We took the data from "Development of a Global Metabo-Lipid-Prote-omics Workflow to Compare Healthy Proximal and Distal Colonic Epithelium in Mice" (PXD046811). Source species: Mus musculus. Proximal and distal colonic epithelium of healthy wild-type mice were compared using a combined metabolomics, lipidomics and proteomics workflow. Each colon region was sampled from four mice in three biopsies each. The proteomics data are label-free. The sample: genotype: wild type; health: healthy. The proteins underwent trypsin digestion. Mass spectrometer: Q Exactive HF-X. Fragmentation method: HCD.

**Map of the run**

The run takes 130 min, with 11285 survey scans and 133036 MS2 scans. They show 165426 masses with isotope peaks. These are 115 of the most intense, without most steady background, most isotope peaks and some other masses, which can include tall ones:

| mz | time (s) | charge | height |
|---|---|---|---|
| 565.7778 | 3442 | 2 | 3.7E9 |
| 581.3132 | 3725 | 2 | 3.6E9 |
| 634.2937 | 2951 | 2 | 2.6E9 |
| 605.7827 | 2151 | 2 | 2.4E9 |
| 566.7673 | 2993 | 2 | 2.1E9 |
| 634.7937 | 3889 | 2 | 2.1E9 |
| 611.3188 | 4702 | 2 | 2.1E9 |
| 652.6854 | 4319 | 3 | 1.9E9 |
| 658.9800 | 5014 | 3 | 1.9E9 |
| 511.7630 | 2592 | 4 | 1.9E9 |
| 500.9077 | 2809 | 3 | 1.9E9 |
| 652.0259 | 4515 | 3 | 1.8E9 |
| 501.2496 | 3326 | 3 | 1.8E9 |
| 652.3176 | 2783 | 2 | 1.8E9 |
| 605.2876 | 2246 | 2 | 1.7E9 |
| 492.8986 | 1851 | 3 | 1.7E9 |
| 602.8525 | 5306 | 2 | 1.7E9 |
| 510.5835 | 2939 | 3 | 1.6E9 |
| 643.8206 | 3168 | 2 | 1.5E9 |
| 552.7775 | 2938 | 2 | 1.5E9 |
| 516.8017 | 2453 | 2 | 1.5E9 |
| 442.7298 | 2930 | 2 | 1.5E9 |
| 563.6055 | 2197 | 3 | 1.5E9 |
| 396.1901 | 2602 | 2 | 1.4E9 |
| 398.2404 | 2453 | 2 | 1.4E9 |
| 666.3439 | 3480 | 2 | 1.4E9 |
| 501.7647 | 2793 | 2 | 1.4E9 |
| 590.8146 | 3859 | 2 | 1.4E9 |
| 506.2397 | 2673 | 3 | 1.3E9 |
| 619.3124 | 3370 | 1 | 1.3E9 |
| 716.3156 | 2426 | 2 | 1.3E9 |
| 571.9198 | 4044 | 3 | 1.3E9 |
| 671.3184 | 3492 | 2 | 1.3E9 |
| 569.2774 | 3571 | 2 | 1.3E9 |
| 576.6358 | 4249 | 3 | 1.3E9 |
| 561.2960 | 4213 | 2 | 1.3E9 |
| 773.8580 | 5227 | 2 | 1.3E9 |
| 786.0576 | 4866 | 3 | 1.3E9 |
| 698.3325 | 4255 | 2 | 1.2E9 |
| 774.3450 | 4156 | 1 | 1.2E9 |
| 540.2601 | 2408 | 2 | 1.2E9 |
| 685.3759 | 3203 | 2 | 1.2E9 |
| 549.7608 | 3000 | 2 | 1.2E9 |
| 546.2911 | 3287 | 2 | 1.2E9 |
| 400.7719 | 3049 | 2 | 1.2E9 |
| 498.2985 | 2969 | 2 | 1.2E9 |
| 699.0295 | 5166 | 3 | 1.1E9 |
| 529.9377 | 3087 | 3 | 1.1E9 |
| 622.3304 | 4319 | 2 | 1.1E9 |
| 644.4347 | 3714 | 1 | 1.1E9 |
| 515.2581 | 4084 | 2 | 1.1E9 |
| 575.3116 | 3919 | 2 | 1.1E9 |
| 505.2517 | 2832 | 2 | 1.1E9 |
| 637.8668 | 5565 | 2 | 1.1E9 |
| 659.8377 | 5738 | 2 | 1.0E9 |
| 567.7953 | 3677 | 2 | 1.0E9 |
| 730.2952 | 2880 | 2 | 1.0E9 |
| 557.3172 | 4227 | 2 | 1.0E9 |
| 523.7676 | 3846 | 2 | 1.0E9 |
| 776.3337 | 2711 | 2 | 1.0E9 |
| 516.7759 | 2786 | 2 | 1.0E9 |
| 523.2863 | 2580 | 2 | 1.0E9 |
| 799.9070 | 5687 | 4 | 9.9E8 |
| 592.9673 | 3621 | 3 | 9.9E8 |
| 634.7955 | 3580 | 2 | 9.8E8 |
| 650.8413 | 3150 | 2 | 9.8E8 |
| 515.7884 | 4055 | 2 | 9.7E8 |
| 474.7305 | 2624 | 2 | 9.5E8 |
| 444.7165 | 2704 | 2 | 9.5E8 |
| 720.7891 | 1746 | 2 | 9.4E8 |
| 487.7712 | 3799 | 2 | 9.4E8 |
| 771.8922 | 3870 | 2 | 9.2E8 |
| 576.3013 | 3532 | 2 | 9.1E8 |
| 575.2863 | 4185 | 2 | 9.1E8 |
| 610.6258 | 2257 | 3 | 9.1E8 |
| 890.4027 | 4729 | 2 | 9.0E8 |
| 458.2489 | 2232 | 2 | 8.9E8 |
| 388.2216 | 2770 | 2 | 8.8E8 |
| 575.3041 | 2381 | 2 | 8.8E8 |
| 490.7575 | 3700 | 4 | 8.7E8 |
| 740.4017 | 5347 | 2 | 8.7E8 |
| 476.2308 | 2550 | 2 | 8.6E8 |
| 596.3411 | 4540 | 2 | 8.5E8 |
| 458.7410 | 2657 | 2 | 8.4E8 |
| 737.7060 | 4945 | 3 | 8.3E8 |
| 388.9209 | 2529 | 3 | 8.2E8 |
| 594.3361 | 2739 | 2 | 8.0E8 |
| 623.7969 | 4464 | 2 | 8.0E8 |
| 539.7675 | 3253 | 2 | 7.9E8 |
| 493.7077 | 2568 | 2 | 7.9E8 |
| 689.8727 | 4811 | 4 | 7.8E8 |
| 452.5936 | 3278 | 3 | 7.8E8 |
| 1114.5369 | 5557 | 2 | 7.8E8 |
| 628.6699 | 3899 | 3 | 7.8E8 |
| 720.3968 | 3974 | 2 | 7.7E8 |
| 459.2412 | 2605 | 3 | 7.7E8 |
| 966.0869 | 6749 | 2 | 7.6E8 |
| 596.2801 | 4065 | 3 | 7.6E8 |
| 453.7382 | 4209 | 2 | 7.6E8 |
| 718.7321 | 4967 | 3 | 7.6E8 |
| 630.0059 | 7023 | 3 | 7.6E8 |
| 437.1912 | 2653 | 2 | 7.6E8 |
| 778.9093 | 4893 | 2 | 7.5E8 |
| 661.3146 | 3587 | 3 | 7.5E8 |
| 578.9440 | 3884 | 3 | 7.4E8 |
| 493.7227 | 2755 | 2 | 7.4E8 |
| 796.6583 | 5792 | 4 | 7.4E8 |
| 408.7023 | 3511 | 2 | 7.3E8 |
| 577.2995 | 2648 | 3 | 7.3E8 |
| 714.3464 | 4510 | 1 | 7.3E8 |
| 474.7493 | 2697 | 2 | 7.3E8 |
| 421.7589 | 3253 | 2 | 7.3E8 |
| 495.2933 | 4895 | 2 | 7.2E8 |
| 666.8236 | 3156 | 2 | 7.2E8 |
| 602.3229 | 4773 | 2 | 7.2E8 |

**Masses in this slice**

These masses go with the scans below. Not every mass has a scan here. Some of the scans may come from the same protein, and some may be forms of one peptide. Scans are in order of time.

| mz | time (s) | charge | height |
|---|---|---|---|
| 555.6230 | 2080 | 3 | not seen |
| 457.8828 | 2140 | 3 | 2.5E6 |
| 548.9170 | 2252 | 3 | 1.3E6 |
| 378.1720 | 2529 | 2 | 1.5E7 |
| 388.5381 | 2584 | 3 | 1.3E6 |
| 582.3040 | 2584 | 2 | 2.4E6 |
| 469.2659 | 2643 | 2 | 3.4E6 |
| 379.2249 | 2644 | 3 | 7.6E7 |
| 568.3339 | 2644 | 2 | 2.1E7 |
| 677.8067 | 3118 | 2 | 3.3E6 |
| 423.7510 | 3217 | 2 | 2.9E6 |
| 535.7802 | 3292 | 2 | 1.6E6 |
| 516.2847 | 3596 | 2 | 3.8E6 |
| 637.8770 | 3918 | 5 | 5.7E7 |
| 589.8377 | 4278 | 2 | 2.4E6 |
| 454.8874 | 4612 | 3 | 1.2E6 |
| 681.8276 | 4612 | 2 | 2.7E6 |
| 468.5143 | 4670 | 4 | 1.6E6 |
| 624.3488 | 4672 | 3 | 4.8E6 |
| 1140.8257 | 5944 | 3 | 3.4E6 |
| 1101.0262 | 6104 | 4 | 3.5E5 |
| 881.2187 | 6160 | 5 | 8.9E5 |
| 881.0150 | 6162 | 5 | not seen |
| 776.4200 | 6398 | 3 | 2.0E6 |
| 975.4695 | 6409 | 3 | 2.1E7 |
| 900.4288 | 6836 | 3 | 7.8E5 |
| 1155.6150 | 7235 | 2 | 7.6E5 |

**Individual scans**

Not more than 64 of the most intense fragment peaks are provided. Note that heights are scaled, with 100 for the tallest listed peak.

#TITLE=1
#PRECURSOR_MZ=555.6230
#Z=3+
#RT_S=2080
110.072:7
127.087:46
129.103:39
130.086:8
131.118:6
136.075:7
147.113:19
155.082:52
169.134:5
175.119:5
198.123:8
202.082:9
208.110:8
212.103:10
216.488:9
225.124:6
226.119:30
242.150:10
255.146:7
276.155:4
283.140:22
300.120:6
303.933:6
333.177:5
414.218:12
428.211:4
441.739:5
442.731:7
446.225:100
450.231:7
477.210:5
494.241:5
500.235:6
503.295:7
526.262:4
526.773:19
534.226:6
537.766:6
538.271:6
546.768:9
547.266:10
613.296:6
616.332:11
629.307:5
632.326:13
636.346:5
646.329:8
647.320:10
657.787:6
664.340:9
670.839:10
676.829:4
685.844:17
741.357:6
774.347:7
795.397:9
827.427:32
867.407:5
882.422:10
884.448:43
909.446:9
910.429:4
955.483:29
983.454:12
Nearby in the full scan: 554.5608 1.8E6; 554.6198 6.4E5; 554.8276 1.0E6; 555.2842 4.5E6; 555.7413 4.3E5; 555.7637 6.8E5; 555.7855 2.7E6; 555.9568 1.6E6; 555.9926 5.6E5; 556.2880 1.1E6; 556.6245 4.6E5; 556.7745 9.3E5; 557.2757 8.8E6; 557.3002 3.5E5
Peptide call: none found

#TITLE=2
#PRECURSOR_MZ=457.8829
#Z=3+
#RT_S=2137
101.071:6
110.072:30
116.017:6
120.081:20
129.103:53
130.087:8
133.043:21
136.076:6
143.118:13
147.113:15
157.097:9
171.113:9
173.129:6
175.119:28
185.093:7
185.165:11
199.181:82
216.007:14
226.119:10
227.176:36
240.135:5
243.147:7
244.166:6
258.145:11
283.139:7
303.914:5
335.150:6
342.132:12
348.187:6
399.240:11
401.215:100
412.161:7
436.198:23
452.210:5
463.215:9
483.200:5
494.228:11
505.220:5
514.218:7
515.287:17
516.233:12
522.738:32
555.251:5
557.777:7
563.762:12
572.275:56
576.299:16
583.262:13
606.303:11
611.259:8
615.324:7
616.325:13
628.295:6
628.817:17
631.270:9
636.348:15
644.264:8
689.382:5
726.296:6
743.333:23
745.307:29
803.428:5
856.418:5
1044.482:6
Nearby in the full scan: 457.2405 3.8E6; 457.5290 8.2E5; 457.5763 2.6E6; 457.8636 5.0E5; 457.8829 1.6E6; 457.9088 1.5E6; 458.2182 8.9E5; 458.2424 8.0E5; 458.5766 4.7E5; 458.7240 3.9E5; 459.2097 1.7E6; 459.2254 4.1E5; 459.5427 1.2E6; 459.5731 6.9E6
Peptide call: C(+57.02)PSSHNILDNSK [99%]
Protein: 7-methylguanosine phosphate-specific 5'-nucleotidase (Nt5c3b, Q3UFY7)
Peak labels:
m/z 129.103: y1-H2O
m/z 110.072: imm H
m/z 133.043: a1
m/z 576.299: y5
m/z 147.113: y1
m/z 342.132: b6 2+
m/z 606.303: y11 2+
m/z 463.215: y4
m/z 130.087: y1-NH3
m/z 557.777: y10 2+
m/z 348.187: y3
m/z 803.428: y7
m/z 689.382: y6
m/z 452.210: parent-NH3 3+

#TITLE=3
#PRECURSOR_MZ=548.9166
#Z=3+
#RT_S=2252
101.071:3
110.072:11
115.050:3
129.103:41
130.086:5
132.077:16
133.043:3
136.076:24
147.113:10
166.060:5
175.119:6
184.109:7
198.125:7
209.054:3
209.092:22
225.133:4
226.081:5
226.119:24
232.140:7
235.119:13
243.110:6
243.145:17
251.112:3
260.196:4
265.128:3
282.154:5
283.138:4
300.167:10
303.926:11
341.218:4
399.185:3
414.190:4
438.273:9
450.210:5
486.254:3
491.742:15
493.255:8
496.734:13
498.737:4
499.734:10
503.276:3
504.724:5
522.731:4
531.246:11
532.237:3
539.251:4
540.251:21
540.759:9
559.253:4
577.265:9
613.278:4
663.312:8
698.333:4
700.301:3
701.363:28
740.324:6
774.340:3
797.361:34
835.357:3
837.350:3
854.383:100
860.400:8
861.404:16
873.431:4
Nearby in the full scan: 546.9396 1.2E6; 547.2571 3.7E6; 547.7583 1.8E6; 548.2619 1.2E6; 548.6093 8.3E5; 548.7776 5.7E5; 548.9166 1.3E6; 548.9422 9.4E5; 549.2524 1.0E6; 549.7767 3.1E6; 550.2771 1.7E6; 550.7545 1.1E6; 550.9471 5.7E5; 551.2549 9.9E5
Peptide call: KMETSYNQC(+57.02)QDLK [99%]
Protein: CAP-Gly domain-containing linker protein 1 (Clip1, Q922J3)
Peak labels:
m/z 129.103: y1-H2O
m/z 136.076: imm Y
m/z 147.113: y1
m/z 577.265: b5
m/z 663.312: y5
m/z 740.324: b6
m/z 130.086: y1-NH3
m/z 260.196: y2
m/z 559.253: b5-H2O
m/z 837.350: b7-NH3
m/z 101.071: imm Q
m/z 486.254: y4-NH3
m/z 133.043: imm C(cam)
m/z 503.276: y4
m/z 774.340: y6-NH3

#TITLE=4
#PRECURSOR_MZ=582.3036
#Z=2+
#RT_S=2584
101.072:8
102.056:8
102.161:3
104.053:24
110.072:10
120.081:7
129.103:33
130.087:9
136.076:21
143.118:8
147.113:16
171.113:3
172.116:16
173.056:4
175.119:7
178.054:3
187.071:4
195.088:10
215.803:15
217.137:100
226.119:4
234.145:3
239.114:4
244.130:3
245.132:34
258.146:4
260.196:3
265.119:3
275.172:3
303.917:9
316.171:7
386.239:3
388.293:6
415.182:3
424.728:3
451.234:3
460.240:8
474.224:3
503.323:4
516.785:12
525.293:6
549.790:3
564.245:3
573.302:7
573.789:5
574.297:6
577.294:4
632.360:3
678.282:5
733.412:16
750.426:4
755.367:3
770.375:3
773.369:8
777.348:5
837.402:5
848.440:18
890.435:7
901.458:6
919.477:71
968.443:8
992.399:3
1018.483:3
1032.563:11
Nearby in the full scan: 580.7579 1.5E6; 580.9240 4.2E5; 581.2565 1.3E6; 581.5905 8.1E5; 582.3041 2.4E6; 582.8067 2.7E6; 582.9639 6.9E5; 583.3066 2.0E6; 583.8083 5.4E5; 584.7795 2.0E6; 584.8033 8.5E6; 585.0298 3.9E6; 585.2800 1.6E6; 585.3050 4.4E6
Peptide call: MLADTEDKLK [99%]
Protein: CAP-Gly domain-containing linker protein 1 (Clip1, Q922J3)
Peak labels:
m/z 217.137: a2
m/z 919.477: y8
m/z 245.132: b2
m/z 129.103: y1-H2O
m/z 104.053: imm M
m/z 848.440: y7
m/z 733.412: y6
m/z 147.113: y1
m/z 516.785: y9 2+
m/z 1032.563: y9
m/z 130.087: y1-NH3
m/z 460.240: y8 2+
m/z 102.056: imm E
m/z 316.171: b3
m/z 573.302: parent-H2O 2+
m/z 574.297: parent-NH3 2+ 13C
m/z 388.293: y3
m/z 901.458: y8-H2O
m/z 573.789: parent-NH3 2+
m/z 503.323: y4
m/z 187.071: AD internal
m/z 244.130: DK internal
m/z 260.196: y2
m/z 474.224: TEDK internal
m/z 451.234: y8-H2O 2+
m/z 632.360: y5
m/z 424.728: y7 2+

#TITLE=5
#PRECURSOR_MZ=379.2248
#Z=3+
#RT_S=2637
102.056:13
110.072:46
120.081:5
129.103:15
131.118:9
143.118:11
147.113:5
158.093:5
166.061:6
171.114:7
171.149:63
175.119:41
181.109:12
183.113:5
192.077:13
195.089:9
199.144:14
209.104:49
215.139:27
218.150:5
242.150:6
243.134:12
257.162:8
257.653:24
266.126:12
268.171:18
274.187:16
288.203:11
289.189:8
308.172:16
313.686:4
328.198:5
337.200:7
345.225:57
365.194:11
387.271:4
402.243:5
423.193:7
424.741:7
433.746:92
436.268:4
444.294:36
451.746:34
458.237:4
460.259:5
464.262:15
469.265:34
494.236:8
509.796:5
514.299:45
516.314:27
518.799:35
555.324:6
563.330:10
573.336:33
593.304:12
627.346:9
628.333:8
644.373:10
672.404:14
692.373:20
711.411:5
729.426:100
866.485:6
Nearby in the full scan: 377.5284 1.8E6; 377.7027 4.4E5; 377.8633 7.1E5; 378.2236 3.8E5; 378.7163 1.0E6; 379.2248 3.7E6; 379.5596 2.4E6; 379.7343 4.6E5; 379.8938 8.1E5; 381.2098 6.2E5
Peptide call: VVAHGVEVAVR [99%]
Protein: Mucin-2 (Fcgbp, E9Q9C6)
Peak labels:
m/z 729.426: y7
m/z 433.746: y8 2+
m/z 171.149: a2
m/z 345.225: y3
m/z 209.104: AH internal
m/z 110.072: imm H
m/z 175.119: y1
m/z 444.294: y4
m/z 518.799: y10 2+
m/z 469.265: y9 2+
m/z 573.336: y5
m/z 692.373: b7
m/z 274.187: y2
m/z 308.172: VAH internal
m/z 464.262: b5
m/z 199.144: b2
m/z 672.404: y6
m/z 102.056: imm E
m/z 181.109: AH-CO internal
m/z 266.126: AHG internal
m/z 143.118: VA-CO internal
m/z 365.194: VAHG internal
m/z 563.330: b6
m/z 195.089: HG internal
m/z 257.162: y2-NH3
m/z 424.741: y8-H2O 2+
m/z 171.114: VA internal
m/z 866.485: y8
m/z 555.324: y5-H2O
m/z 460.259: y9-H2O 2+
m/z 509.796: y10-H2O 2+
m/z 711.411: y7-H2O
m/z 328.198: y3-NH3
m/z 158.093: y1-NH3
m/z 436.268: a5

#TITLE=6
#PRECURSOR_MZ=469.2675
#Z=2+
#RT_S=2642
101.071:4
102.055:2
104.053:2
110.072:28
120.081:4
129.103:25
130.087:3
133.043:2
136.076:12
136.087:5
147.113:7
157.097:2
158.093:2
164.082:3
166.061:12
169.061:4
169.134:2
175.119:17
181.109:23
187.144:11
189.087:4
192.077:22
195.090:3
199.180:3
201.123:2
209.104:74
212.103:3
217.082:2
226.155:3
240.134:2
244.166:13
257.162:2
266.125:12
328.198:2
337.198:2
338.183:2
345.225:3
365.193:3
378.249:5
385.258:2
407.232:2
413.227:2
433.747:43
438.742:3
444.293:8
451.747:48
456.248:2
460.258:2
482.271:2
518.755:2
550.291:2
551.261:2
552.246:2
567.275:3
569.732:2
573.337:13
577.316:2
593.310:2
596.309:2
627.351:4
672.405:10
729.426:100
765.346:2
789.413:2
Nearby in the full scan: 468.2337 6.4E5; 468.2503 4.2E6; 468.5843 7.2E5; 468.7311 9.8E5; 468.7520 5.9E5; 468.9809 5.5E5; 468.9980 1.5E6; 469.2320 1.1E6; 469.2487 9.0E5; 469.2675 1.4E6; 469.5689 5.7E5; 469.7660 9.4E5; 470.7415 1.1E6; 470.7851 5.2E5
Relative to scan 5, this peptide measures about 198.13 Da lighter. The two peak together, so the shorter may have broken off the longer in the ion source. Recurring here: scan 5's y1, y3, y4, y5, y6, y7 and y8 2+. Moved by the same mass: that scan's b5 to 266.125 (b3 here), b6 to 365.193 (b4 here).
Peptide call: AHGVEVAVR [99%]
Protein: Mucin-2 (Fcgbp, E9Q9C6)
Peak labels:
m/z 729.426: y7
m/z 209.104: b2
m/z 433.747: y8 2+
m/z 110.072: imm H
m/z 129.103: GV-CO internal
m/z 181.109: a2
m/z 175.119: y1
m/z 573.337: y5
m/z 266.125: b3
m/z 672.405: y6
m/z 444.293: y4
m/z 365.193: b4
m/z 345.225: y3
m/z 337.198: a4
m/z 593.310: b6
m/z 158.093: y1-NH3
m/z 460.258: parent-H2O 2+
m/z 157.097: GV internal
m/z 257.162: y2-NH3
m/z 102.055: imm E
m/z 328.198: y3-NH3

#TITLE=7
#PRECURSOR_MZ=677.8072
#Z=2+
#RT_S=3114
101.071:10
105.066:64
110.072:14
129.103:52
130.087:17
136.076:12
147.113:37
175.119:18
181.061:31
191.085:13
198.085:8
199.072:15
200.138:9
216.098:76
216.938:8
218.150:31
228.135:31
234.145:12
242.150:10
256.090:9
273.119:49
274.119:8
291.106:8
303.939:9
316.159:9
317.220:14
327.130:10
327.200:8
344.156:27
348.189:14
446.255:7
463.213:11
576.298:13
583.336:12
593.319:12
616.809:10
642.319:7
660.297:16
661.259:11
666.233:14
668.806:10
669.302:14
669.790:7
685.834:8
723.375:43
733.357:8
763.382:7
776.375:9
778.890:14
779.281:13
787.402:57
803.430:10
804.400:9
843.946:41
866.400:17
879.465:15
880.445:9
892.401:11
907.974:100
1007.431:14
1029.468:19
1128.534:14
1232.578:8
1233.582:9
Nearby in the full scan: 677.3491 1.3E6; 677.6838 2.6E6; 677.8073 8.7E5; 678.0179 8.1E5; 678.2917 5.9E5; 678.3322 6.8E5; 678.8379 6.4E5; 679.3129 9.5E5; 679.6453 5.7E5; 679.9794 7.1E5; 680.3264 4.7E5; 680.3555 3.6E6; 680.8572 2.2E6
Relative to scan 2, this peptide measures about 17.03 Da lighter. Shared peaks include scan 2's y1, y3, y4, y5 and y7.
Peptide call: C(+39.99)PSSHNILDNSK [65%]
Protein: 7-methylguanosine phosphate-specific 5'-nucleotidase (Nt5c3b, Q3UFY7), if the peptide is right
Peak labels:
m/z 129.103: y1-H2O
m/z 147.113: y1
m/z 130.087: y1-NH3
m/z 669.302: parent-NH3 2+
m/z 1007.431: b9
m/z 666.233: b6
m/z 348.189: y3
m/z 110.072: imm H
m/z 576.298: y5
m/z 234.145: y2
m/z 892.401: b8
m/z 463.213: y4
m/z 668.806: parent-H2O 2+
m/z 803.430: y7

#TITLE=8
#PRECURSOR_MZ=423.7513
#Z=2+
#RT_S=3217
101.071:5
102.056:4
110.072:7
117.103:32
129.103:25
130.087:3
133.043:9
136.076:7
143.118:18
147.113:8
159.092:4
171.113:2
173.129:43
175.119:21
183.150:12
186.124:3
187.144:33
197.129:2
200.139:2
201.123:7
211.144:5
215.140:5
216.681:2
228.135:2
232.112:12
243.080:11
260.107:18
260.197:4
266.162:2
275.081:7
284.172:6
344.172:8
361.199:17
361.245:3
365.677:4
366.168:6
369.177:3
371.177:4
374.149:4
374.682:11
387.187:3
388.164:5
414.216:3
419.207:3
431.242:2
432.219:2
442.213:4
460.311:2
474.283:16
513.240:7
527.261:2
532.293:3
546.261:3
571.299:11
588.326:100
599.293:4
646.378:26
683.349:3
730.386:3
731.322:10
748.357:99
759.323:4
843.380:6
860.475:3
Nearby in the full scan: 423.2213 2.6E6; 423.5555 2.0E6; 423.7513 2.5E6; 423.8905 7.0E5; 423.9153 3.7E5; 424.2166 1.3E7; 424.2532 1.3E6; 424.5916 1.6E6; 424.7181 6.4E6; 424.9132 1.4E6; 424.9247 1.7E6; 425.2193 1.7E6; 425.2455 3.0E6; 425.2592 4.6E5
Peptide call: SIGEVTLK [90%]
Protein: CAP-Gly domain-containing linker protein 1 (Clip1, Q922J3)
Peak labels:
m/z 173.129: a2
m/z 646.378: y6
m/z 129.103: y1-H2O
m/z 147.113: y1
m/z 201.123: b2
m/z 260.197: y2
m/z 102.056: imm E
m/z 130.087: y1-NH3
m/z 361.245: y3
m/z 387.187: b4
m/z 369.177: b4-H2O
m/z 460.311: y4

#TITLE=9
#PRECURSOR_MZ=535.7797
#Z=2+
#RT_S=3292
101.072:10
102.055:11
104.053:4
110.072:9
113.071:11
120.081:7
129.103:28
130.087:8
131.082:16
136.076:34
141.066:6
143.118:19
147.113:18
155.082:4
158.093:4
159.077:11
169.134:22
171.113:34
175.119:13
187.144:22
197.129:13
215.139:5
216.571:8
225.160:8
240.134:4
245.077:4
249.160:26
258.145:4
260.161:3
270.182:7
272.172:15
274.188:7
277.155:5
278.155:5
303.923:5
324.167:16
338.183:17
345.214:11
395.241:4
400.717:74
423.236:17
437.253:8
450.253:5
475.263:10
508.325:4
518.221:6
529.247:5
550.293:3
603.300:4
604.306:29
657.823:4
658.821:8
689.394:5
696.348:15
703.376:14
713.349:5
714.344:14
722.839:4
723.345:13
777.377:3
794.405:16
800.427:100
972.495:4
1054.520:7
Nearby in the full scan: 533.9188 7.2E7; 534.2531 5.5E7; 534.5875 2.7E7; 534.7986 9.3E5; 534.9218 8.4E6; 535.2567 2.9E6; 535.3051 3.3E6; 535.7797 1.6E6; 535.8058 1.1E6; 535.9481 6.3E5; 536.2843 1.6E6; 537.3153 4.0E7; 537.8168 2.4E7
Peptide call: YINTSFPTK [90%]
Protein: Deoxyribonuclease TATDN1 (Tatdn1, Q6P8M1)
Peak labels:
m/z 136.076: imm Y
m/z 129.103: y1-H2O
m/z 249.160: a2
m/z 147.113: y1
m/z 794.405: y7
m/z 345.214: y3
m/z 475.263: y4-NH3
m/z 130.087: y1-NH3
m/z 120.081: imm F
m/z 277.155: b2
m/z 777.377: y7-NH3

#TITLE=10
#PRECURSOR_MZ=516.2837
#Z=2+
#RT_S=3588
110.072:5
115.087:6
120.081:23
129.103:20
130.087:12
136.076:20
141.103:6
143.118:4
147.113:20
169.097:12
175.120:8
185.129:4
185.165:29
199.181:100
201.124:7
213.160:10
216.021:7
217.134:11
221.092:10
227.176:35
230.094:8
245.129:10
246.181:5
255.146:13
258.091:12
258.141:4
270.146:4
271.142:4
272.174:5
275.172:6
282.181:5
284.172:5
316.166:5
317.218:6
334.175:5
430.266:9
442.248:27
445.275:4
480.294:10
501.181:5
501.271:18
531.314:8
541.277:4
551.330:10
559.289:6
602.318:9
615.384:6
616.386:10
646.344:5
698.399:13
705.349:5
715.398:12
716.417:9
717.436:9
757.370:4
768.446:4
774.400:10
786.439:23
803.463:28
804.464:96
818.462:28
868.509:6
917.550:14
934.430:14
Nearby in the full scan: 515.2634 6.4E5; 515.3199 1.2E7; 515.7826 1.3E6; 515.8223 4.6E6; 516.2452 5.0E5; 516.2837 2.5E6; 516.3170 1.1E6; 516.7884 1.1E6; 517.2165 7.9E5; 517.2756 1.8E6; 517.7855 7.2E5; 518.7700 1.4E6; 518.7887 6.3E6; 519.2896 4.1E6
Peptide call: YGLFAPVHK [90%]
Protein: CAP-Gly domain-containing linker protein 1 (Clip1, Q922J3)
Peak labels:
m/z 120.081: imm F
m/z 147.113: y1
m/z 129.103: y1-H2O
m/z 136.076: imm Y
m/z 698.399: y6
m/z 130.087: y1-NH3
m/z 480.294: y4
m/z 551.330: y5
m/z 221.092: b2
m/z 868.509: y8
m/z 284.172: y2
m/z 334.175: b3
m/z 110.072: imm H
m/z 316.166: b3-H2O
Probable co-eluting peptide: FPALTPEQK/2 at m/z 515.78, with b2 245.129, y2 275.172, y4 501.271, y5 602.318, y6 715.398, y7 786.439

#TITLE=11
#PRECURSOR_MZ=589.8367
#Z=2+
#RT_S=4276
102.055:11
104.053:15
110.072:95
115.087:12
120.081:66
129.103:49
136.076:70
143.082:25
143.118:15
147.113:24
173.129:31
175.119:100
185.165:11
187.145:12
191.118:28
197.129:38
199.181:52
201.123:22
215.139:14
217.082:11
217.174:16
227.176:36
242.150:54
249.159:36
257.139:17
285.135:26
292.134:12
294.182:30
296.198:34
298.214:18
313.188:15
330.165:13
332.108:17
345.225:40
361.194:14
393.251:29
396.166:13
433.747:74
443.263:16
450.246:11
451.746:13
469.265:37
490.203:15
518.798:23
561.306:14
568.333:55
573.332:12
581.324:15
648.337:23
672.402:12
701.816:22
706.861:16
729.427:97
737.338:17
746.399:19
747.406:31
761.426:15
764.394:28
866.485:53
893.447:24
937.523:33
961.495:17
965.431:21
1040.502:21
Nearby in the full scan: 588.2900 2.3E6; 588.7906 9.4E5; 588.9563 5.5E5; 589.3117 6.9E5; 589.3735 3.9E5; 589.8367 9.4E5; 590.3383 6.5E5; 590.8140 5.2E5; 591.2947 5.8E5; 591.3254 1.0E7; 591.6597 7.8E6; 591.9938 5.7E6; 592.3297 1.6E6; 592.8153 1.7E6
Against scan 5, this peptide measures about 43.01 Da heavier. Recurring here: that scan's y3, y5, y6, y7, y8, y8 2+, y9 2+ and y10 2+. Moved by the same mass: that scan's b2 to 242.150.
Peptide call: (+43.01)-VVAHGVEVAVR [90%]
Protein: Mucin-2 (Fcgbp, E9Q9C6)
Peak labels:
m/z 175.119: y1
m/z 729.427: y7
m/z 110.072: imm H
m/z 433.747: y8 2+
m/z 242.150: b2
m/z 866.485: y8
m/z 345.225: y3
m/z 469.265: y9 2+
m/z 937.523: y9
m/z 143.082: b1
m/z 518.798: y10 2+
m/z 581.324: parent-NH3 2+
m/z 313.188: b3
m/z 573.332: y5
m/z 115.087: a1
m/z 672.402: y6
m/z 450.246: b4
m/z 102.055: imm E

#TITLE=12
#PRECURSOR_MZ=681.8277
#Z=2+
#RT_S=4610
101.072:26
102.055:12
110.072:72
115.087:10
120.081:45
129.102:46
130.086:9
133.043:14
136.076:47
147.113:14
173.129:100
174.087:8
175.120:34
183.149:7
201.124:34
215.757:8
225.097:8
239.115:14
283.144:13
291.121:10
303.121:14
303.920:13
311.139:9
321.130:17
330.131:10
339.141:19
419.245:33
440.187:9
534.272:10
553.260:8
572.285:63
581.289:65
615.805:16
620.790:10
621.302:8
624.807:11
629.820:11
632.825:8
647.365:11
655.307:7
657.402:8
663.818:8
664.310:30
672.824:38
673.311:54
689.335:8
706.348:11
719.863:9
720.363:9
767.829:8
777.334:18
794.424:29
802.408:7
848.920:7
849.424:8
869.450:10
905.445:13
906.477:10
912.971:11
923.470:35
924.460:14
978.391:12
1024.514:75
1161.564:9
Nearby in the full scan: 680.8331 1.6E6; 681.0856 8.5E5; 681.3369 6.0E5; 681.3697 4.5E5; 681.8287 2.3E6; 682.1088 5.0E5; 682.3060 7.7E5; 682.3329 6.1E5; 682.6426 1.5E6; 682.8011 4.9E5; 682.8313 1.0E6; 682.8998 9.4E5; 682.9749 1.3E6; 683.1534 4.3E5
Peptide call: NSHTEFLDIMR [99%]
Protein: Deoxyribonuclease TATDN1 (Tatdn1, Q6P8M1)
Peak labels:
m/z 1024.514: y8
m/z 110.072: imm H
m/z 581.289: y9 2+
m/z 572.285: y9-H2O 2+
m/z 673.311: parent-NH3 2+
m/z 120.081: imm F
m/z 672.824: parent-H2O 2+
m/z 923.470: y7
m/z 175.120: y1
m/z 419.245: y3
m/z 794.424: y6
m/z 339.141: b3
m/z 321.130: b3-H2O
m/z 615.805: y10-H2O 2+
m/z 239.115: HT internal
m/z 905.445: y7-H2O
m/z 102.055: imm E
m/z 647.365: y5
m/z 624.807: y10 2+
m/z 534.272: y4
m/z 440.187: b4
m/z 1161.564: y9
m/z 174.087: a2
m/z 225.097: SH internal

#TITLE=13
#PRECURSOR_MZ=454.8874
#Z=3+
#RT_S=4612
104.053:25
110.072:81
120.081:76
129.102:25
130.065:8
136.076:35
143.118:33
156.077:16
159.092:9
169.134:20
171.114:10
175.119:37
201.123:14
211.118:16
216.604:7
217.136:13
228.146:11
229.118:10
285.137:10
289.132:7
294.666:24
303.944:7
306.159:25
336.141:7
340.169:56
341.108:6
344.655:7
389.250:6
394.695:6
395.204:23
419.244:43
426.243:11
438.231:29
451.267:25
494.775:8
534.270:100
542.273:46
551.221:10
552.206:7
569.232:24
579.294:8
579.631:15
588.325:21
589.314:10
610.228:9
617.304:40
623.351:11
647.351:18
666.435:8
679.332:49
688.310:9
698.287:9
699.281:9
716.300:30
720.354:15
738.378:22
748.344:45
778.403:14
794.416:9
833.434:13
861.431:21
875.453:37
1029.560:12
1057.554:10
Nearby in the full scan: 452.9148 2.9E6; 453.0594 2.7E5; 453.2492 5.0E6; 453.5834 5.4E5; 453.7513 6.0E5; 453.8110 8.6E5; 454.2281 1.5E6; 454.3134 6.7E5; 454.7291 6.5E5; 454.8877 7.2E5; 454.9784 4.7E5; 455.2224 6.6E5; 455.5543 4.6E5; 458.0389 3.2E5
The same neutral mass as scan 12, at another charge and at about the same time. Recurring here: that scan's y1, y3, y4, y5 and y6.
Peptide call: NSHTEFLDIMR [99%]
Protein: Deoxyribonuclease TATDN1 (Tatdn1, Q6P8M1)
Peak labels:
m/z 534.270: y4
m/z 110.072: imm H
m/z 120.081: imm F
m/z 419.244: y3
m/z 175.119: y1
m/z 716.300: b6
m/z 104.053: imm M
m/z 306.159: y2
m/z 569.232: b5
m/z 647.351: y5
m/z 551.221: b5-H2O
m/z 698.287: b6-H2O
m/z 794.416: y6
m/z 688.310: a6
m/z 699.281: b6-NH3
m/z 552.206: b5-NH3
m/z 289.132: y2-NH3

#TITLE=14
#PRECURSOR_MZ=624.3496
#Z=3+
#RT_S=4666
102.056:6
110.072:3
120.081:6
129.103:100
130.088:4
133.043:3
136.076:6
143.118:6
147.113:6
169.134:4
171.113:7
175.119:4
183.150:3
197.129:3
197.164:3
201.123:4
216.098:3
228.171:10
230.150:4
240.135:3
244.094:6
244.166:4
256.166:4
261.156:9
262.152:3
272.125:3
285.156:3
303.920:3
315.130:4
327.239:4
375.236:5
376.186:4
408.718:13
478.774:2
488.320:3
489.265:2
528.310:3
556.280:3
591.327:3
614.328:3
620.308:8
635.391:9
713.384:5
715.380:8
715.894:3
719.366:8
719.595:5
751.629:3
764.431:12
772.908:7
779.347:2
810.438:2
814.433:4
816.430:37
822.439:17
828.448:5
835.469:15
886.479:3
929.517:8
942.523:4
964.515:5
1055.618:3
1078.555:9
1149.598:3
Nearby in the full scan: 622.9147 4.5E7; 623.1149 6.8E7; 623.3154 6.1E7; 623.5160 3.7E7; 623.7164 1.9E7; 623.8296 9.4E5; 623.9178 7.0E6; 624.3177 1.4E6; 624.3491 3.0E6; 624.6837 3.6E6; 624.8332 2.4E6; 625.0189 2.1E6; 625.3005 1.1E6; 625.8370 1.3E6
Peptide call: VKVN(+0.98)GVDTKLPVMLDGGK [95%]
Protein: Mucin-2 (Fcgbp, E9Q9C6)
Peak labels:
m/z 129.103: y1-H2O
m/z 816.430: y8
m/z 822.439: y16 2+
m/z 408.718: y8 2+
m/z 228.171: b2
m/z 261.156: y3
m/z 620.308: y6
m/z 929.517: y9
m/z 772.908: y15 2+
m/z 147.113: y1
m/z 713.384: b7
m/z 130.088: y1-NH3
m/z 376.186: y4
m/z 942.523: b9
m/z 814.433: b8
m/z 327.239: b3
m/z 591.327: y17 3+
m/z 528.310: b10 2+
m/z 272.125: VN(+0.98)G internal
m/z 556.280: PVMLD internal
m/z 886.479: y17 2+
m/z 1055.618: b10
m/z 489.265: y5

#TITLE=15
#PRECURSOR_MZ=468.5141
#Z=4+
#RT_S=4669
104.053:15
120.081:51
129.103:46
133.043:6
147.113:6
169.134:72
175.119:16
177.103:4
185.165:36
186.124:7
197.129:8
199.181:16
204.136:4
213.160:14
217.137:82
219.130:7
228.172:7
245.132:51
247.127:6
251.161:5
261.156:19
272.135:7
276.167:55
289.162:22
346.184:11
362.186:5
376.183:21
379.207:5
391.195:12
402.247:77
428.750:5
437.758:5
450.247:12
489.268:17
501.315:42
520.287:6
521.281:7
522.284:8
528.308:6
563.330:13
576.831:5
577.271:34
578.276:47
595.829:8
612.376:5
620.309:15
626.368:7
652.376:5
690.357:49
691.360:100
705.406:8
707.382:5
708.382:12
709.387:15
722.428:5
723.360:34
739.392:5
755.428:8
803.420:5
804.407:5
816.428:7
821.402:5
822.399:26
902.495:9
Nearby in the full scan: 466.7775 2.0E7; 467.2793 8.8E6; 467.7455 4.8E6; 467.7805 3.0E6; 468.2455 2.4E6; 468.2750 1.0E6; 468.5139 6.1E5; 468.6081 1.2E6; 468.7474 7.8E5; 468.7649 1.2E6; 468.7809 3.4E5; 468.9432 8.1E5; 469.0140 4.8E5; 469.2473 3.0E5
The same neutral mass as scan 14, in a different charge state and at about the same time. The peaks in common include scan 14's b2, b10 2+, y1, y3, y4, y5, y6 and y8.
Peptide call: VKVN(+0.98)GVDTKLPVMLDGGK [80%]
Protein: Mucin-2 (Fcgbp, E9Q9C6), if the peptide is right
Peak labels:
m/z 129.103: y1-H2O
m/z 376.183: y4
m/z 261.156: y3
m/z 489.268: y5
m/z 620.309: y6
m/z 104.053: imm M
m/z 186.124: y2-H2O
m/z 228.172: b2
m/z 626.368: b12 2+
m/z 816.428: y8
m/z 528.308: b10 2+
m/z 147.113: y1
m/z 576.831: b11 2+
m/z 204.136: y2

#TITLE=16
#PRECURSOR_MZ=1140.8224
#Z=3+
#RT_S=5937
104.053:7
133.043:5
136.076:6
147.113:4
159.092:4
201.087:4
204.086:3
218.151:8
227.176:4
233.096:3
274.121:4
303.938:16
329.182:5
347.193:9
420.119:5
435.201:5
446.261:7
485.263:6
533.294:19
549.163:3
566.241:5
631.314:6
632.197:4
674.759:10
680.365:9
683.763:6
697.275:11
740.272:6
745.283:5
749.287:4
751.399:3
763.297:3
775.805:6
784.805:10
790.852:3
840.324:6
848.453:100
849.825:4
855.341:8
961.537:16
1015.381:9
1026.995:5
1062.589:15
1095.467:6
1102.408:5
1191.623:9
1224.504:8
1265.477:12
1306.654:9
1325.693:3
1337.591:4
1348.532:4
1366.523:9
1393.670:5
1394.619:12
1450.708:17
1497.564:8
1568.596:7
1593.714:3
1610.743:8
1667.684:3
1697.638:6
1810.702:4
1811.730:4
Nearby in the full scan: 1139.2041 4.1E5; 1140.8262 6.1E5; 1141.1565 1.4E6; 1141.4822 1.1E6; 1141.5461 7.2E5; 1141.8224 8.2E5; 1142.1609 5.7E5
Peptide call: RYDMMGTC(+57.02)SYTMAELC(+57.02)GSDETLPAFSVEAK [99%]
Protein: Mucin-2 (Fcgbp, E9Q9C6)
Peak labels:
m/z 848.453: y8
m/z 533.294: y5
m/z 1450.708: y14
m/z 961.537: y9
m/z 1062.589: y10
m/z 1265.477: b10
m/z 697.275: b5
m/z 674.759: b11-H2O 2+
m/z 784.805: b13 2+
m/z 347.193: y3
m/z 1191.623: y11
m/z 680.365: y6
m/z 1306.654: y12
m/z 1366.523: b11
m/z 1015.381: b8
m/z 1610.743: y15
m/z 218.151: y2
m/z 1497.564: b12
m/z 855.341: b7
m/z 446.261: y4
m/z 1568.596: b13
m/z 104.053: imm M
m/z 1697.638: b14
m/z 683.763: b11 2+
m/z 840.324: b14-H2O 2+
m/z 136.076: imm Y
m/z 775.805: b13-H2O 2+
m/z 631.314: PAFSVE internal
m/z 435.201: b3
m/z 329.182: y3-H2O
m/z 566.241: b4
m/z 133.043: imm C(cam)
m/z 1102.408: b9
m/z 420.119: C(+57.02)GSD internal
m/z 749.287: b12 2+
m/z 147.113: y1
m/z 274.121: LC(+57.02) internal
m/z 201.087: AE internal
m/z 1593.714: y15-NH3
m/z 751.399: y7
m/z 233.096: TM internal

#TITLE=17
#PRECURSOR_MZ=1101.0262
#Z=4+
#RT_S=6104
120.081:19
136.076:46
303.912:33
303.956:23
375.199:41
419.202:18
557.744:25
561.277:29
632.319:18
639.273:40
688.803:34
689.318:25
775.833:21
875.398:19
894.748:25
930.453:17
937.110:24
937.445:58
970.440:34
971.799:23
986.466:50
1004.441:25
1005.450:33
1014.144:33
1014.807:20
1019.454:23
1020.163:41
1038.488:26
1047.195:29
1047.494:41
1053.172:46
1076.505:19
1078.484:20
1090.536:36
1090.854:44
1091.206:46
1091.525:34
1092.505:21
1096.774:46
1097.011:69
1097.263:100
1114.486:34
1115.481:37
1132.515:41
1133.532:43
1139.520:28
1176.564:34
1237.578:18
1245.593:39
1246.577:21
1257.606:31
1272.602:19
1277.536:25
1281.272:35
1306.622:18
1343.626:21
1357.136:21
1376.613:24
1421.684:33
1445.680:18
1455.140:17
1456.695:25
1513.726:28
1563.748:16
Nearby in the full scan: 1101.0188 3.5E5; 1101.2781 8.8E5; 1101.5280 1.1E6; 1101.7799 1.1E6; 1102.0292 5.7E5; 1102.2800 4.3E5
Peptide call: RFDFMGTC(+57.02)VYVLAQTC(+57.02)GNRPGLHQFTVLQENEAWGNGK [90%]
Protein: Mucin-2 (Fcgbp, E9Q9C6)
Peak labels:
m/z 937.445: b24 3+ 13C
m/z 1096.774: parent-NH3 4+
m/z 136.076: imm Y
m/z 1132.515: y10
m/z 375.199: y4
m/z 639.273: b10 2+
m/z 1245.593: y11
m/z 1115.481: y10-NH3
m/z 1090.536: b28 3+
m/z 688.803: b11 2+
m/z 1114.486: b9
m/z 561.277: y5
m/z 557.744: b9 2+
m/z 1277.536: b10
m/z 1004.441: y9
m/z 1456.695: y26 2+
m/z 937.110: b24 3+
m/z 1376.613: b11
m/z 1357.136: y24 2+
m/z 875.398: y8
m/z 1272.602: b22 2+
m/z 120.081: imm F
m/z 1306.622: y23 2+
m/z 1445.680: y13
m/z 419.202: b3
m/z 632.319: y6

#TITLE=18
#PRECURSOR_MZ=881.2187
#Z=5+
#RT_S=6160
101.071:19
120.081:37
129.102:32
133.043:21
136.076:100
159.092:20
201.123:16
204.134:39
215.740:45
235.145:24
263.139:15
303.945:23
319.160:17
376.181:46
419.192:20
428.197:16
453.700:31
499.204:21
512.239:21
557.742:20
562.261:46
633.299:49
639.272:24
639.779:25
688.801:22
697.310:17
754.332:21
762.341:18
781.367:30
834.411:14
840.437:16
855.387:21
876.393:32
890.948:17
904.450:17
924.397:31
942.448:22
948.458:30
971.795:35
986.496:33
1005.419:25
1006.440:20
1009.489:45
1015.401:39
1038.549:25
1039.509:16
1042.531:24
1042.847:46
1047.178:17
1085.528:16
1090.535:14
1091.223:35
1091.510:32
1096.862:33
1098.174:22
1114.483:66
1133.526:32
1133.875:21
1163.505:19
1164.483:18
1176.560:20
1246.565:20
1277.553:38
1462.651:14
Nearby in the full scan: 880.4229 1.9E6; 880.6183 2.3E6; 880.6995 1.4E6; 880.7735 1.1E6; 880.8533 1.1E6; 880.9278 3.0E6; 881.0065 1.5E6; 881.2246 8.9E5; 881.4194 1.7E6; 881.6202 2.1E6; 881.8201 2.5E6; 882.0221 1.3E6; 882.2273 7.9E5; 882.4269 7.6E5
Against scan 17, this peptide measures about 0.98 Da heavier. Recurring here: scan 17's b9, b9 2+, b10, b10 2+, b11 2+ and b28 3+. Moved by the same mass: that scan's y4 to 376.181, y5 to 562.261, y6 to 633.299, y8 to 876.393, y9 to 1005.419.
Peptide call: RFDFMGTC(+57.02)VYVLAQTC(+57.02)GNRPGLHQFTVLQENEAWGN(+0.98)GK [98%]
Protein: Mucin-2 (Fcgbp, E9Q9C6)
Peak labels:
m/z 136.076: imm Y
m/z 1114.483: b9
m/z 633.299: y6
m/z 376.181: y4
m/z 562.261: y5
m/z 1009.489: y27 3+
m/z 1015.401: b8
m/z 204.134: y2
m/z 1277.553: b10
m/z 120.081: imm F
m/z 971.795: y26 3+
m/z 986.496: y17 2+
m/z 1096.862: y29 3+
m/z 129.102: y1-H2O
m/z 876.393: y8
m/z 1005.419: y9
m/z 639.779: b10 2+ 13C
m/z 235.145: VY-CO internal
m/z 639.272: b10 2+
m/z 688.801: b11 2+
m/z 133.043: imm C(cam)
m/z 754.332: b6
m/z 499.204: b8-H2O 2+
m/z 855.387: b7
m/z 1246.565: y11
m/z 419.192: b7-H2O 2+
m/z 159.092: imm W
m/z 557.742: b9 2+
m/z 101.071: imm Q
m/z 762.341: y7
m/z 319.160: y3
m/z 697.310: b5
m/z 201.123: TV internal
m/z 428.197: b7 2+
m/z 263.139: VY internal
m/z 1090.535: b28 3+

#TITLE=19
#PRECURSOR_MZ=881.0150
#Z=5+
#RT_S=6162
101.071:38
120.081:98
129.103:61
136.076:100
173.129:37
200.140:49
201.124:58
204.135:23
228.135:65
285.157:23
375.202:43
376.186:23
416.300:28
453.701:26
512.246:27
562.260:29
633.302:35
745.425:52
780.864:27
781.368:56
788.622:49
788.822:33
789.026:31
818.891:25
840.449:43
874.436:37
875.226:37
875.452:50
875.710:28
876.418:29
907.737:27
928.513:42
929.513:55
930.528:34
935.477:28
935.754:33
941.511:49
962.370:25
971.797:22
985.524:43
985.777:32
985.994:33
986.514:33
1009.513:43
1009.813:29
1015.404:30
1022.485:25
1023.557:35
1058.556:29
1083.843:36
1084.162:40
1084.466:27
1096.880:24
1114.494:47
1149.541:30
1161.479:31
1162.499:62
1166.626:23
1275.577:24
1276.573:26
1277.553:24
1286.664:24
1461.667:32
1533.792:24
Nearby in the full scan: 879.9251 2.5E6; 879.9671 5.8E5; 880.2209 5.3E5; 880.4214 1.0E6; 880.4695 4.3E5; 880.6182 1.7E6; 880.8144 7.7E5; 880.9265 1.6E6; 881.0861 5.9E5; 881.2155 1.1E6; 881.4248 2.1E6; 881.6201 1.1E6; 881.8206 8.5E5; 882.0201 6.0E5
The same neutral mass as scan 17, at another charge. The peaks in common include that scan's b9, b10 and y4.
Peptide call: RFDFMGTC(+57.02)VYVLAQTC(+57.02)GNRPGLHQFTVLQENEAWGNGK [60%]
Protein: Mucin-2 (Fcgbp, E9Q9C6), if the peptide is right
Peak labels:
m/z 136.076: imm Y
m/z 120.081: imm F
m/z 129.103: y1-H2O
m/z 1114.494: b9
m/z 375.202: y4
m/z 101.071: imm Q
m/z 985.994: y17 2+
m/z 1015.404: b8
m/z 780.864: b13 2+
m/z 1277.553: b10
m/z 204.135: y2

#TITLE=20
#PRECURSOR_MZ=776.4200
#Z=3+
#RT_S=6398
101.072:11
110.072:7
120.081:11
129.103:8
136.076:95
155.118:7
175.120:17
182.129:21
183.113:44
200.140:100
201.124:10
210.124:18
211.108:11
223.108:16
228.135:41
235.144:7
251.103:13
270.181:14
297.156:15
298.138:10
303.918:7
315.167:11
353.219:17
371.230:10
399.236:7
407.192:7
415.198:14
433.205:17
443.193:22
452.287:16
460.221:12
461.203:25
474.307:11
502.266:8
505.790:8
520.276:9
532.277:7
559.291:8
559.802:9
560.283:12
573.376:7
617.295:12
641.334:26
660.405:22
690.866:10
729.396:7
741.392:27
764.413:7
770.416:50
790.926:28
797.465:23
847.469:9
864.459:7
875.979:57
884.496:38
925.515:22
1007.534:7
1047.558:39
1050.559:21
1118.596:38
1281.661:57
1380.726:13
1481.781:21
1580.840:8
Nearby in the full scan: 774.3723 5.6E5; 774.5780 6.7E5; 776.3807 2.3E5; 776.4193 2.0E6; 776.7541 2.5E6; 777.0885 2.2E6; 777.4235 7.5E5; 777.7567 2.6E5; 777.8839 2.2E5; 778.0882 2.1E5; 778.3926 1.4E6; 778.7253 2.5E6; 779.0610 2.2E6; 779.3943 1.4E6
Peptide call: QVSYVGLVTVYAYSHSVSLVR [99%]
Protein: Mucin-2 (Fcgbp, E9Q9C6)
Peak labels:
m/z 200.140: a2
m/z 136.076: imm Y
m/z 875.979: y16 2+
m/z 1281.661: y11
m/z 770.416: parent-H2O 3+
m/z 183.113: VT-H2O internal
m/z 228.135: b2
m/z 1047.558: y9
m/z 1118.596: y10
m/z 884.496: y8
m/z 790.926: y14 2+
m/z 741.392: y13 2+
m/z 641.334: y11 2+
m/z 461.203: b4-NH3
m/z 797.465: y7
m/z 925.515: y17 2+
m/z 660.405: y6
m/z 1481.781: y13
m/z 1050.559: y19 2+
m/z 210.124: b2-H2O
m/z 175.120: y1
m/z 223.108: SY-CO internal
m/z 297.156: b3-H2O
m/z 270.181: VGL internal
m/z 251.103: SY internal
m/z 1380.726: y12
m/z 617.295: b6-NH3
m/z 460.221: b4-H2O
m/z 211.108: b2-NH3
m/z 101.072: a1
m/z 474.307: y4
m/z 315.167: b3
m/z 298.138: b3-NH3
m/z 690.866: y12 2+
m/z 201.124: VT internal
m/z 371.230: GLVT internal
m/z 559.802: y10 2+
m/z 847.469: y15 2+
m/z 559.291: b5-H2O
m/z 1580.840: y14
m/z 399.236: y7 2+
m/z 407.192: SYVG internal
m/z 573.376: y5
m/z 729.396: b7-H2O
m/z 110.072: imm H

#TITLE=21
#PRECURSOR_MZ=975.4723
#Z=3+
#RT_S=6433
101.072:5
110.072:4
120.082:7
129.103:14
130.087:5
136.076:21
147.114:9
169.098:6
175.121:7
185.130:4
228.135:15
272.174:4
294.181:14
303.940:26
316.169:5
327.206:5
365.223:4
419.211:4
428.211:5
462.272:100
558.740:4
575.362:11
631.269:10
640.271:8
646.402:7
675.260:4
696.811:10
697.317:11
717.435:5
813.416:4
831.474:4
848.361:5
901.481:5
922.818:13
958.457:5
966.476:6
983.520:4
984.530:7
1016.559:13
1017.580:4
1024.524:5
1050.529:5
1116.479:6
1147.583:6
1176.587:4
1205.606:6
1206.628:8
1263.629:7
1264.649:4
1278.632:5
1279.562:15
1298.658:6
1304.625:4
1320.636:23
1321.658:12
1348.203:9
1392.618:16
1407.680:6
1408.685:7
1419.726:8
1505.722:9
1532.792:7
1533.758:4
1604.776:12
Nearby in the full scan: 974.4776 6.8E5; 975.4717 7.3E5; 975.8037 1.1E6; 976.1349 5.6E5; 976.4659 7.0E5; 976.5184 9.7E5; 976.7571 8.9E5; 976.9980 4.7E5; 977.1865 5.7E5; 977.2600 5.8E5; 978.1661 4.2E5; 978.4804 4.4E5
Peptide call: RFDFMGTC(+57.02)TYLLVGSC(+57.02)GQNAALPAFK [99%]
Protein: Mucin-2 (Fcgbp, E9Q9C6)
Peak labels:
m/z 462.272: y4
m/z 1320.636: y13
m/z 136.076: imm Y
m/z 1392.618: b11
m/z 129.103: y1-H2O
m/z 294.181: y2
m/z 1016.559: y10
m/z 1604.776: b13
m/z 575.362: y5
m/z 697.317: b5
m/z 631.269: b10-H2O 2+
m/z 696.811: b11 2+
m/z 147.114: y1
m/z 1505.722: b12
m/z 640.271: b10 2+
m/z 1419.726: y14
m/z 120.082: imm F
m/z 646.402: y6
m/z 1532.792: y15
m/z 1263.629: y12
m/z 169.098: PA internal
m/z 1116.479: b9
m/z 101.072: imm Q
m/z 717.435: y7
m/z 316.169: PAF internal
m/z 130.087: y1-NH3
m/z 365.223: y3
m/z 831.474: y8
m/z 1176.587: y11
m/z 185.130: AL internal
m/z 558.740: b9 2+
m/z 419.211: b3

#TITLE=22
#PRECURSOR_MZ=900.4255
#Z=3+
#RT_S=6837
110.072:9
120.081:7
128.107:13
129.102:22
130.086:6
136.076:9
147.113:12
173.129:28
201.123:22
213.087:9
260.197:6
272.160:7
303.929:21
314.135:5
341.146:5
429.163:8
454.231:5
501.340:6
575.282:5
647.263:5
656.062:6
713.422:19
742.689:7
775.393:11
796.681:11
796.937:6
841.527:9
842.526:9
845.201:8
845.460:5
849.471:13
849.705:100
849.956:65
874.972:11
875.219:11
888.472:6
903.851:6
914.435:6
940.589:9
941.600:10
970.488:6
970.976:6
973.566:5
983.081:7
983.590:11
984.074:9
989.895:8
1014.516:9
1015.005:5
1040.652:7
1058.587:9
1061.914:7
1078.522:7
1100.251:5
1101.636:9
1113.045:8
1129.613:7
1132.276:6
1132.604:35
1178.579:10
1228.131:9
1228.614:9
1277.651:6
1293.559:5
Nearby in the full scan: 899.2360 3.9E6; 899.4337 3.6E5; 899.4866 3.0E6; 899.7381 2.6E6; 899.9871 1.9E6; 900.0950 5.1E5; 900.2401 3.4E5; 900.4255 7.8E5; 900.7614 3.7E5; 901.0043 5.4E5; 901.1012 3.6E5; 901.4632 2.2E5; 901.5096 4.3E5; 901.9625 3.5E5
Peptide call: C(+57.02)DEFEKGSPDQYLAGLLSLAENNK with an M+1 precursor [80%]; or C(+57.02)DEFEKGSPDQ(+0.98)YLAGLLSLAENNK [5%]
The 1 Da shift has two readings: isotope or deamidation.
Protein: Deoxyribonuclease TATDN1 (Tatdn1, Q6P8M1)
Peak labels, assuming the first:
m/z 129.102: y1-H2O
m/z 147.113: y1
m/z 775.393: y7
m/z 1058.587: y10
m/z 136.076: imm Y
m/z 1129.613: y11
m/z 120.081: imm F
m/z 130.086: y1-NH3
m/z 888.472: y8
m/z 575.282: y5
m/z 647.263: b11 2+

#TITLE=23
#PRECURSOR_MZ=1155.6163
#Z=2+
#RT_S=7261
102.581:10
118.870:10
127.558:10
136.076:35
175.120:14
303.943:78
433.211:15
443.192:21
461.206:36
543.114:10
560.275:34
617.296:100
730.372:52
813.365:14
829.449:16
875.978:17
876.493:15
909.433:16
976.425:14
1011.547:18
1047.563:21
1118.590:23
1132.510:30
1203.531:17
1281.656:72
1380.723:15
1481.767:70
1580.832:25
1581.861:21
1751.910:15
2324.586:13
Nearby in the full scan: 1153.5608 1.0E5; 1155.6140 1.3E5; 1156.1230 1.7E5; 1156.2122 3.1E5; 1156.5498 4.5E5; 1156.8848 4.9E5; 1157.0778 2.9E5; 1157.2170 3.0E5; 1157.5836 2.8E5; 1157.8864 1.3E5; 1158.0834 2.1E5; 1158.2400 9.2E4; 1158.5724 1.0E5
Against scan 20, this peptide measures about 17.02 Da lighter. Shared peaks include that scan's y1, y9, y10, y11, y12, y13, y14 and y16 2+.
Peptide call: (-17.03)-QVSYVGLVTVYAYSHSVSLVR [99%]
Protein: Mucin-2 (Fcgbp, E9Q9C6)
Peak labels:
m/z 617.296: b6
m/z 1281.656: y11
m/z 1481.767: y13
m/z 730.372: b7
m/z 461.206: b4
m/z 136.076: imm Y
m/z 560.275: b5
m/z 1580.832: y14
m/z 1118.590: y10
m/z 1047.563: y9
m/z 443.192: b4-H2O
m/z 1011.547: b10-H2O
m/z 875.978: y16 2+
m/z 829.449: b8
m/z 1380.723: y12
m/z 433.211: a4
m/z 175.120: y1

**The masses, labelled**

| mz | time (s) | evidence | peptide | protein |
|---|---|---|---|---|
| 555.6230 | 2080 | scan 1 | unknown | - |
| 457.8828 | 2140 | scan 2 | C(+57.02)PSSHNILDNSK | Nt5c3b |
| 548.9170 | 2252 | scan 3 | KMETSYNQC(+57.02)QDLK | Clip1 |
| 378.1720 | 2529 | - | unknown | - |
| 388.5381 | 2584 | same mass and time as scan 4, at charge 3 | MLADTEDKLK | Clip1 |
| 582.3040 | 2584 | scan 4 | MLADTEDKLK | Clip1 |
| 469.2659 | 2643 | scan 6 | AHGVEVAVR | Fcgbp |
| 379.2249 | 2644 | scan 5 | VVAHGVEVAVR | Fcgbp |
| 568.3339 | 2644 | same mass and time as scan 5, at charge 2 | VVAHGVEVAVR | Fcgbp |
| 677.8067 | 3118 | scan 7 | C(+39.99)PSSHNILDNSK (uncertain) | Nt5c3b, if the peptide is right |
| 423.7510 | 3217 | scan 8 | SIGEVTLK | Clip1 |
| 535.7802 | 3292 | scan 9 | YINTSFPTK | Tatdn1 |
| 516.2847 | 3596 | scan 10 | YGLFAPVHK | Clip1 |
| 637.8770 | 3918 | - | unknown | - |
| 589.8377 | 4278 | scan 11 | (+43.01)-VVAHGVEVAVR | Fcgbp |
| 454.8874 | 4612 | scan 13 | NSHTEFLDIMR | Tatdn1 |
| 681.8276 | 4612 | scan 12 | NSHTEFLDIMR | Tatdn1 |
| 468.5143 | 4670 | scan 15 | VKVN(+0.98)GVDTKLPVMLDGGK (uncertain) | Fcgbp, if the peptide is right |
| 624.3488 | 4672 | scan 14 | VKVN(+0.98)GVDTKLPVMLDGGK | Fcgbp |
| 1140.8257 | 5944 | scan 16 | RYDMMGTC(+57.02)SYTMAELC(+57.02)GSDETLPAFSVEAK | Fcgbp |
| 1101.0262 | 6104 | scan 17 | RFDFMGTC(+57.02)VYVLAQTC(+57.02)GNRPGLHQFTVLQENEAWGNGK | Fcgbp |
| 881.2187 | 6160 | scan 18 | RFDFMGTC(+57.02)VYVLAQTC(+57.02)GNRPGLHQFTVLQENEAWGN(+0.98)GK | Fcgbp |
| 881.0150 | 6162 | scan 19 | RFDFMGTC(+57.02)VYVLAQTC(+57.02)GNRPGLHQFTVLQENEAWGNGK (uncertain) | Fcgbp, if the peptide is right |
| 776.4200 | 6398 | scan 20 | QVSYVGLVTVYAYSHSVSLVR | Fcgbp |
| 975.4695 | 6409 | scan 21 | RFDFMGTC(+57.02)TYLLVGSC(+57.02)GQNAALPAFK | Fcgbp |
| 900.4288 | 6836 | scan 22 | C(+57.02)DEFEKGSPDQYLAGLLSLAENNK with an M+1 precursor (uncertain) | Tatdn1 |
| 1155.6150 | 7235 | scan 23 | (-17.03)-QVSYVGLVTVYAYSHSVSLVR | Fcgbp |

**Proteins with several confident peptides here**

- Scans 3, 4, 8 and 10: 4 peptides of CAP-Gly domain-containing linker protein 1 (Clip1, Q922J3). These scans cover residues 268-276, 931-938, 967-979 and 1003-1012 of its 1391 residues.
- Scans 5, 6, 11, 14, 16, 17, 18, 20, 21 and 23: 7 peptides of Mucin-2 (Fcgbp, E9Q9C6). These scans cover residues 71-100, 108-128, 463-488, 509-519, 851-888 and 913-930 of its 2583 residues. Scans 15 and 19 may belong here too.
- Scans 9, 12, 13 and 22: 3 peptides of Deoxyribonuclease TATDN1 (Tatdn1, Q6P8M1). These scans cover residues 81-104, 152-162 and 237-245 of its 295 residues.